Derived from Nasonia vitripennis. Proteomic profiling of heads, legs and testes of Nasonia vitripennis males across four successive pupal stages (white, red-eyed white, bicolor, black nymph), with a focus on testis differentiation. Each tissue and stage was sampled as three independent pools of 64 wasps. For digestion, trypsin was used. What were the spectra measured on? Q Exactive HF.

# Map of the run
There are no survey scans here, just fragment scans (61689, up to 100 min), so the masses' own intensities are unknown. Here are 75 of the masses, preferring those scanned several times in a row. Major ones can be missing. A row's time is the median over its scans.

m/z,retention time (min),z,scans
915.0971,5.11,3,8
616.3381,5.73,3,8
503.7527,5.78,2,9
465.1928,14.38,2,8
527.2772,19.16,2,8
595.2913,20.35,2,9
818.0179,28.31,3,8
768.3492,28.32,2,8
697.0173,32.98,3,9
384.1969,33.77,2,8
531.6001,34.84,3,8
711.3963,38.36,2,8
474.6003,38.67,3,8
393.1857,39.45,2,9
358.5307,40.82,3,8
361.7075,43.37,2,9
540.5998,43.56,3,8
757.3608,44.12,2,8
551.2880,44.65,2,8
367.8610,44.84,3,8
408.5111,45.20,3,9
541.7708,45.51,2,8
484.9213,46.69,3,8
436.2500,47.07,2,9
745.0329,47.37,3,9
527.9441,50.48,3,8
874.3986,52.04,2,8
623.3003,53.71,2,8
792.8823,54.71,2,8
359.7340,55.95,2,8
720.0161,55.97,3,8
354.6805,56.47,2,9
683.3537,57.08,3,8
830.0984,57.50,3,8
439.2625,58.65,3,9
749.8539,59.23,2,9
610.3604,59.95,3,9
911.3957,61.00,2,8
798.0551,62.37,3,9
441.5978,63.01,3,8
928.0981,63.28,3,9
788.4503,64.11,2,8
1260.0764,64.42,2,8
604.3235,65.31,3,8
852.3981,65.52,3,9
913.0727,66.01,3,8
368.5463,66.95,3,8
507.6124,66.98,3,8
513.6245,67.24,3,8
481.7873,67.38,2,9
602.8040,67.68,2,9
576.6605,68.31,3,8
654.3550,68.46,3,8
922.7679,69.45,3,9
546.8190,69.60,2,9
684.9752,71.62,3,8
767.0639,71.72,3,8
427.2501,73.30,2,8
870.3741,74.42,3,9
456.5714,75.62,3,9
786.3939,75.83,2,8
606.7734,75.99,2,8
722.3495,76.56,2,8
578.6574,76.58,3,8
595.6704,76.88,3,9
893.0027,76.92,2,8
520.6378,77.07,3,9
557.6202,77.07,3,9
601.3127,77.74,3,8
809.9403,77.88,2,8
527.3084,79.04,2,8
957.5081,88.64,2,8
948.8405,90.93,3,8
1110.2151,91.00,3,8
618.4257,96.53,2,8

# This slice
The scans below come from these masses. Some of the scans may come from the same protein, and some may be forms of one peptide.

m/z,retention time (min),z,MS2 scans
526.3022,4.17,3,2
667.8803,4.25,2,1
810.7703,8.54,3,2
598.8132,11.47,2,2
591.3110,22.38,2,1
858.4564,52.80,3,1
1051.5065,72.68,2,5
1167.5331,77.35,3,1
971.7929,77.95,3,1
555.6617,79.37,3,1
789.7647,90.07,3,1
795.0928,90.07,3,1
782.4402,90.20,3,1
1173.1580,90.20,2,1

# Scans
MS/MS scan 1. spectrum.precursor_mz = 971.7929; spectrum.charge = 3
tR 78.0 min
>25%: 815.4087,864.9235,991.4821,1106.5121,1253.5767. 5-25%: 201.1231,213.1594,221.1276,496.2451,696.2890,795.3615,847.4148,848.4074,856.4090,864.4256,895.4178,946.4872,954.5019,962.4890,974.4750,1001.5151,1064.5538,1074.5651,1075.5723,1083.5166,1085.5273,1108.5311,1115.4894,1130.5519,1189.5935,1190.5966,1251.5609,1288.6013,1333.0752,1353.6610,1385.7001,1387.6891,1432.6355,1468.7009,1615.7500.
Marked peaks:
696.29,y5
795.36,y6 +V
991.48,y8 +PV
496.25,y8^2
1106.51,y9 +D
1253.58,y10 +F
815.41,b7
1001.52,b9 +SV
1130.55,b10 +E
1108.53,b20^2
Shortlist:
#1 C[+57.0215]KLDQAVSVEGDENIFDPVVNEYDR at M+2 | good

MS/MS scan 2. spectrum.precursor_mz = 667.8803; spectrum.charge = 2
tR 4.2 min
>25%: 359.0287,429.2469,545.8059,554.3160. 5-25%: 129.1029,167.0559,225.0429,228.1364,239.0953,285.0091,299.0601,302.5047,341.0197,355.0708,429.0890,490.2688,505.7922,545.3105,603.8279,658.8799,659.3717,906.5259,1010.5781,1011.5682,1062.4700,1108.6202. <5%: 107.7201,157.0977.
Marked peaks:
429.25,y4
1010.58,y9
505.79,y9^2
554.32,y10^2 +P
157.10,b2 +VG
228.14,b3 +A
906.53,b9
545.81,y10-NH3^2
129.10,a2
658.88,precursor-H2O^2
659.37,precursor-NH3^2
Shortlist:
#1 VGAPPKNNKPANK | good

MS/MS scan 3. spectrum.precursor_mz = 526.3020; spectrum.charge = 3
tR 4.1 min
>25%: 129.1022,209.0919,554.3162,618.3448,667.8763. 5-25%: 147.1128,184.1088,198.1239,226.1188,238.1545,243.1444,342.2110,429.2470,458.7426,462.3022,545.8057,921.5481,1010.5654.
Compared with scan 2, the neutral mass is about 242.14 Da heavier. Shared peaks include that scan's y4, y9 and y10^2.
Marked peaks:
147.11,y1 +K
429.25,y4 +PAN
1010.57,y9
554.32,y10^2 +P
618.34,y12^2 +GA
667.88,y13^2 +V
243.14,b2 +NK
342.21,b3 +V
129.10,y1-H2O
545.81,y10-NH3^2
226.12,b2-NH3
Shortlist:
#1 NKVGAPPKNNKPANK | good

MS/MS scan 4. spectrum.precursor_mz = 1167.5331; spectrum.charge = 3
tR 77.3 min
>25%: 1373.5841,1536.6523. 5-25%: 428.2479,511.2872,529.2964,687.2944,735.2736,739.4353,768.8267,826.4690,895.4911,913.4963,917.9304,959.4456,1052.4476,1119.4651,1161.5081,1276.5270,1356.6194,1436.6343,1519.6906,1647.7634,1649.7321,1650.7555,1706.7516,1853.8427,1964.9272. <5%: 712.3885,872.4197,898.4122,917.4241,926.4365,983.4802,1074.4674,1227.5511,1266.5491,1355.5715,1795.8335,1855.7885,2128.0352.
Marked peaks:
712.39,y6
872.42,y7 +C[+57.0215]
959.45,y8 +S
1074.47,y9 +D
1161.51,y10 +S
1276.53,y11 +D
1373.58,y12 +P
687.29,y12^2
1536.65,y13 +Y
768.83,y13^2
1649.73,y14 +I
1706.75,y15 +G
1853.84,y16 +F
428.25,b4
529.30,b5 +T
739.44,b7 +PL
826.47,b8 +S
913.50,b9 +S
1356.62,b13
1519.69,b14 +Y
1647.76,b15 +Q
926.44,b17^2 +FG
1964.93,b18 +I
2128.04,b19 +Y
1355.57,y12-H2O
511.29,b5-H2O
895.49,b9-H2O
917.42,b17-H2O^2
917.93,b17-NH3^2
735.27,PGC[+57.0215]EYQ internal
Shortlist:
#1 KADLTPLSSPGC[+57.0215]EYQFGIYPDSDSC[+57.0215]STTYIK | firm

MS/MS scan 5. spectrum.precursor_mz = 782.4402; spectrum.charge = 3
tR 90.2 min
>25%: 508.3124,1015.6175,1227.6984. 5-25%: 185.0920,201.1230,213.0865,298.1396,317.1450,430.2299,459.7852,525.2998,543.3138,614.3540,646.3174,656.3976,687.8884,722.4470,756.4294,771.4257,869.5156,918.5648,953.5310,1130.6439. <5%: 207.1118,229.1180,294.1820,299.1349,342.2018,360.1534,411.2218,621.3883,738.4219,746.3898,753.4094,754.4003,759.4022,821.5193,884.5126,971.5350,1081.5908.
Marked peaks:
722.45,y6
821.52,y7 +V
918.56,y8 +P
459.79,y8^2
1015.62,y9 +P
508.31,y9^2
1130.64,y10 +D
1227.70,y11 +P
614.35,y11^2
687.89,y12^2 +F
317.15,b3 +TSQ
430.23,b4 +I
543.31,b5 +I
656.40,b6 +L
771.43,b7 +D
884.51,b8 +L
971.54,b9 +S
299.13,b3-H2O
525.30,b5-H2O
753.41,b7-H2O
754.40,b7-NH3
953.53,b9-H2O
185.09,PD-CO internal
201.12,LS internal
213.09,PD internal
229.12,LD internal
294.18,PPV internal
342.20,ILD internal
360.15,FPD internal
Shortlist:
#1 TSQIILDLSFPDPPVTFTLIK | firm

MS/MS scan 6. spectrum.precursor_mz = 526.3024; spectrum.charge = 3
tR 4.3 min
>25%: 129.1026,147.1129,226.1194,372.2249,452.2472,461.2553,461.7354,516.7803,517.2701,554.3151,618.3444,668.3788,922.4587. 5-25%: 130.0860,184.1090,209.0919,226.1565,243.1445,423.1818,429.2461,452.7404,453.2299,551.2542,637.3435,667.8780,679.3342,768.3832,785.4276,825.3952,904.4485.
Same precursor as scan 3 and at about the same time. The peaks in common include that scan's b2, y1, y4, y10^2, y12^2 and y13^2.
Marked peaks:
147.11,y1 +K
429.25,y4 +PAN
785.43,y7 +NNK
554.32,y10^2 +PPK
618.34,y12^2 +GA
667.88,y13^2 +V
243.14,b2 +NK
129.10,y1-H2O
130.09,y1-NH3
226.12,b2-NH3
668.38,y13^2 isotope
Shortlist:
#1 NKVGAPPKNNKPANK | good
Probably mixed in: KPGMHQPQK, charge 2, m/z 525.78; its peaks: b2 226.16, y3 372.22, y5 637.34, b6 679.33, y6 768.38, b8 904.45, y8 922.46

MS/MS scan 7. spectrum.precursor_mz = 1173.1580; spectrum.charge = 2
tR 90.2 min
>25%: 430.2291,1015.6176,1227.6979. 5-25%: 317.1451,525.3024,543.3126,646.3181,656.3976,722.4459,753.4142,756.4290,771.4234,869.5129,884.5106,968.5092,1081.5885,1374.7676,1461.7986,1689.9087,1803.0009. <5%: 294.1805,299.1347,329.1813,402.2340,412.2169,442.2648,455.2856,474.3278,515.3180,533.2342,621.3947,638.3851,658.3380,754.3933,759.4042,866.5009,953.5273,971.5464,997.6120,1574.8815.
The same neutral mass as scan 5, at another charge and at about the same time. Shared peaks include scan 5's b5, b6, b7, b8, b9, y6, y9 and y11.
Marked peaks:
474.33,y4
621.39,y5 +F
722.45,y6 +T
1015.62,y9 +PPV
1227.70,y11 +PD
1374.77,y12 +F
1461.80,y13 +S
1574.88,y14 +L
1689.91,y15 +D
1803.00,y16 +L
317.15,b3 +TSQ
430.23,b4 +I
543.31,b5 +I
656.40,b6 +L
771.42,b7 +D
884.51,b8 +L
971.55,b9 +S
997.61,y9-H2O
299.13,b3-H2O
412.22,b4-H2O
525.30,b5-H2O
638.39,b6-H2O
753.41,b7-H2O
754.39,b7-NH3
866.50,b8-H2O
953.53,b9-H2O
402.23,a4
515.32,a5
294.18,PPV internal
329.18,SQI internal
442.26,SQII internal
455.29,IILD internal
Shortlist:
#1 TSQIILDLSFPDPPVTFTLIK | firm

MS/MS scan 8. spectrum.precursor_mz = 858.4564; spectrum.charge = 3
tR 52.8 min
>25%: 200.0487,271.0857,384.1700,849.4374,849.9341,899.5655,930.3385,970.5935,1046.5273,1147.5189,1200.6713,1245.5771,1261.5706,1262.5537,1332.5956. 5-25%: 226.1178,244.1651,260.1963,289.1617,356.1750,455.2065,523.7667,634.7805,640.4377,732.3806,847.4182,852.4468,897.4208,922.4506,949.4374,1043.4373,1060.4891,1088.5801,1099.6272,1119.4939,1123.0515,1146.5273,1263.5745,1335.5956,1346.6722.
Marked peaks:
260.20,y2 +IK
640.44,y6
899.57,y9 +GTT
970.59,y10 +A
1099.63,y11 +E
1200.67,y12 +T
1146.53,b10
1245.58,b11 +V
852.45,precursor-H2O^3
Shortlist:
#1 ESIEEAKETEVKTEAGTTPVALIK | good

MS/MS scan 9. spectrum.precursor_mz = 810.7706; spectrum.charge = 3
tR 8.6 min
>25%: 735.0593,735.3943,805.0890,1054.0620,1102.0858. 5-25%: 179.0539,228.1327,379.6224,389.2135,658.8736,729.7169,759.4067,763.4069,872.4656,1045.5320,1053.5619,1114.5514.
Relative to scan 2, the neutral mass is about 1095.54 Da heavier. Recurring here: that scan's b3. Shifted by that mass, divided by the ion's charge: scan 2's y9^2 to 1053.56 (y18^2 here), y10^2 to 1102.09 (y19^2 here).
Marked peaks:
389.21,y3 +NQK
872.47,y7
1114.55,y9 +NQ
1053.56,y18^2
1102.09,y19^2 +P
735.06,y19^3
228.13,b3 +VGA
658.87,b13^2
805.09,precursor-NH3^3
735.39,y19^3 isotope
1054.06,y18^2 isotope
Shortlist:
#1 VGAPPKNNKPANKNQNQIQNQK | tentative

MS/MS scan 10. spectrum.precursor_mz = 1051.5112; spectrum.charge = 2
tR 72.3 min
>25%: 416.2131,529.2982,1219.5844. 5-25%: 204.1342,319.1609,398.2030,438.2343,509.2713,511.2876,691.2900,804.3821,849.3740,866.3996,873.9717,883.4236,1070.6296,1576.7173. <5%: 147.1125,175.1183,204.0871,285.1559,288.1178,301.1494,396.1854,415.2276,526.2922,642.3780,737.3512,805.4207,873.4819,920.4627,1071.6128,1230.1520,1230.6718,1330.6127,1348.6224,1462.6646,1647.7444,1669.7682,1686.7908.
Marked peaks: none made
Shortlist: no reliable match

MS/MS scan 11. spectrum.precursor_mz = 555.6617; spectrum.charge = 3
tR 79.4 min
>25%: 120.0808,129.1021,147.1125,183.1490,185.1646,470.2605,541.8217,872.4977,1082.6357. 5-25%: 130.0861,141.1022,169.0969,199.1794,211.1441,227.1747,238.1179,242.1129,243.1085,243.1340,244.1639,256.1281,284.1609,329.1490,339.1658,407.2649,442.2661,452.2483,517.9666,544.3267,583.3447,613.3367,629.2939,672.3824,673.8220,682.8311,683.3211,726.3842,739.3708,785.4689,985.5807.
Marked peaks:
147.11,y1 +K
407.26,y3 +FL
544.33,y4 +H
672.38,y5 +Q
785.47,y6 +L
872.50,y7 +S
985.58,y8 +L
1082.64,y9 +P
541.82,y9^2
517.97,y14^3
211.14,b2 +LP
470.26,b5 +AST
583.34,b6 +L
129.10,y1-H2O
130.09,y1-NH3
452.25,b5-H2O
183.15,a2
442.27,a5
141.10,PA-CO internal
169.10,PA internal
238.12,PAS-H2O internal
256.13,PAS internal
120.08,F immonium
Shortlist:
#1 LPASTLPLSLQHFLK | firm

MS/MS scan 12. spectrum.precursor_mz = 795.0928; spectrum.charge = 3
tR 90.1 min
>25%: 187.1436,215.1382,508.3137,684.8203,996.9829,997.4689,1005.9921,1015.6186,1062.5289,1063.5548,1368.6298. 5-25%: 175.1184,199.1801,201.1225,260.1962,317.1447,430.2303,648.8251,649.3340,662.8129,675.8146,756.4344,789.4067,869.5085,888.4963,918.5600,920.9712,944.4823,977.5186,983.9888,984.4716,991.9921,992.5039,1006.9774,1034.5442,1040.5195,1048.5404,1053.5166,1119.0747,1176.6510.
Marked peaks:
260.20,y2 +IK
187.14,y3^2 +L
918.56,y8
1015.62,y9 +P
508.31,y9^2
920.97,y16^2
977.52,y17^2 +I
317.14,b3 +TSQ
430.23,b4 +I
1368.63,b12
789.41,precursor-NH3^3
Shortlist:
#1 TSQIILDLSFPDPPVTFTLIK with a potassium ion in place of a proton (+37.956 Da) (unlocalised) | tentative

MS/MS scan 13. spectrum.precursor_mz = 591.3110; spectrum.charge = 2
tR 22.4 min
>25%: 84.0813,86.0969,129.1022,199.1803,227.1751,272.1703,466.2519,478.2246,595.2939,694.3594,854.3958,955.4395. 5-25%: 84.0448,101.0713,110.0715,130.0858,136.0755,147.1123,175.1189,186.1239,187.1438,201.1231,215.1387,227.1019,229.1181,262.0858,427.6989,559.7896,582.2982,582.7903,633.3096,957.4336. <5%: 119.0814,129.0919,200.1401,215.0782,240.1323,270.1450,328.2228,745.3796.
Marked peaks:
175.12,y1 +R
272.17,y2 +P
466.25,y4 +GH
595.29,y5 +E
694.36,y6 +V
854.40,y7 +C[+57.0215]
427.70,y7^2
955.44,y8 +T
478.22,y8^2
227.18,b2 +LI
328.22,b3 +T
199.18,a2
582.30,precursor-H2O^2
582.79,precursor-NH3^2
187.14,IT-CO internal
201.12,VE-CO internal
215.14,IT internal
229.12,VE internal
262.09,TC[+57.0215] internal
84.04,E-H2O immonium
86.10,L/I immonium
110.07,H immonium
Shortlist:
#1 LITC[+57.0215]VEGHPR | firm

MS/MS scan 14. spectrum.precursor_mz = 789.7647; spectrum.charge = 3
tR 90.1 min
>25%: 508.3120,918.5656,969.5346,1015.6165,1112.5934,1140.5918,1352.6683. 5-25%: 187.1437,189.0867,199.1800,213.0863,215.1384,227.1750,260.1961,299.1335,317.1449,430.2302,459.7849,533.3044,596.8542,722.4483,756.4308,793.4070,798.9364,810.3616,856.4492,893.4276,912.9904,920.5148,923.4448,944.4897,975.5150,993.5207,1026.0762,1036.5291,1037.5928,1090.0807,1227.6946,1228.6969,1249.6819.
Compared with scan 7, this peptide measures about 21.97 Da heavier. The peaks in common include that scan's b3, b4, y6, y9 and y11. Moved by the same mass: that scan's b7 to 793.41, b9 to 993.52.
Marked peaks:
260.20,y2 +IK
187.14,y3^2 +L
722.45,y6 +TFT
918.57,y8 +PV
459.78,y8^2
1015.62,y9 +P
508.31,y9^2
1227.69,y11 +PD
856.45,y15^2
912.99,y16^2 +L
969.53,y17^2 +I
1026.08,y18^2 +I
189.09,b2 +TS
317.14,b3 +Q
430.23,b4 +I
793.41,b7 +ILD[+21.9819]
993.52,b9 +LS
1140.59,b10 +F
1352.67,b12 +PD
299.13,b3-H2O
975.52,b9-H2O
1112.59,a10
199.18,II-CO internal
213.09,PD internal
215.14,TL internal
227.18,II internal
1228.70,y11 isotope
Shortlist:
#1 TSQIILDLSFPDPPVTFTLIK, carrying a sodium ion in place of a proton (+21.982 Da) at an undetermined site | good

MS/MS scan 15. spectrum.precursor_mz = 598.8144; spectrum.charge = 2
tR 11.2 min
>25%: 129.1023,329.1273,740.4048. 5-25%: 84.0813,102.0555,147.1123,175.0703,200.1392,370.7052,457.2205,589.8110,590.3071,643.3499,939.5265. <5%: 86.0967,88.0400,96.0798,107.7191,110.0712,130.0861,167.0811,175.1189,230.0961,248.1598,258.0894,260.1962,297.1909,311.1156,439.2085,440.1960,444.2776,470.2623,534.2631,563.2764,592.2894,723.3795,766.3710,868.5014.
Marked peaks:
175.12,y1 +R
643.35,y7
740.40,y8 +P
370.71,y8^2
868.50,y9 +K
939.53,y10 +A
258.09,b2 +C[+57.0215]P
329.13,b3 +A
457.22,b4 +K
723.38,y8-NH3
311.12,b3-H2O
439.21,b4-H2O
440.20,b4-NH3
230.10,a2
589.81,precursor-H2O^2
590.31,precursor-NH3^2
200.14,AK internal
297.19,PAK internal
84.08,K-NH3 immonium
Shortlist:
#1 C[+57.0215]PAKPPTGAAAR | good

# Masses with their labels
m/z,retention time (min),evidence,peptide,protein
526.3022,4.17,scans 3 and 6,NKVGAPPKNNKPANK,Nucleoplasmin core domain-containing protein (A0A7M7T9Y9)
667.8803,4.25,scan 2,VGAPPKNNKPANK,Nucleoplasmin core domain-containing protein (A0A7M7T9Y9)
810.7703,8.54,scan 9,VGAPPKNNKPANKNQNQIQNQK (uncertain),"Nucleoplasmin core domain-containing protein (A0A7M7T9Y9), if the peptide is right"
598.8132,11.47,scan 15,C[+57.0215]PAKPPTGAAAR,Chitin-binding type-2 domain-containing protein (A0A7M6UP44)
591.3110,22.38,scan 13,LITC[+57.0215]VEGHPR,Chitin-binding type-2 domain-containing protein (A0A7M6UP44)
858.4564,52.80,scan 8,ESIEEAKETEVKTEAGTTPVALIK,C2H2-type domain-containing protein (A0A7M7GCM4)
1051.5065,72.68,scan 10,no label,-
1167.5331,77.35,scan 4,KADLTPLSSPGC[+57.0215]EYQFGIYPDSDSC[+57.0215]STTYIK,Chitin-binding type-2 domain-containing protein (A0A7M6UP44)
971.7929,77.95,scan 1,C[+57.0215]KLDQAVSVEGDENIFDPVVNEYDR at M+2,WD repeat-containing protein 34 (A0A7M7Q9W0)
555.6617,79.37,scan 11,LPASTLPLSLQHFLK,C2H2-type domain-containing protein (A0A7M7GCM4)
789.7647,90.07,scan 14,TSQIILDLSFPDPPVTFTLIK with a sodium ion in place of a proton (+21.982 Da) (unlocalised),Nucleoplasmin core domain-containing protein (A0A7M7T9Y9)
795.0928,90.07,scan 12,TSQIILDLSFPDPPVTFTLIK with a potassium ion in place of a proton (+37.956 Da) (unlocalised) (only a guess),"Nucleoplasmin core domain-containing protein (A0A7M7T9Y9), if the peptide is right"
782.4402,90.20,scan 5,TSQIILDLSFPDPPVTFTLIK,Nucleoplasmin core domain-containing protein (A0A7M7T9Y9)
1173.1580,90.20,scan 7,TSQIILDLSFPDPPVTFTLIK,Nucleoplasmin core domain-containing protein (A0A7M7T9Y9)

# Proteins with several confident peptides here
- Scans 2, 3, 5, 6, 7 and 14: 3 peptides of Nucleoplasmin core domain-containing protein (A0A7M7T9Y9). These scans cover residues 83-103 and 160-174 of its 185 residues. Scans 9 and 12 may belong here too.
- Scans 4, 13 and 15: 3 peptides of Chitin-binding type-2 domain-containing protein (A0A7M6UP44). These scans cover residues 94-124, 168-179 and 195-204 of its 231 residues.
- Scans 8 and 11: 2 peptides of C2H2-type domain-containing protein (A0A7M7GCM4). These scans cover residues 203-226 and 265-279 of its 631 residues.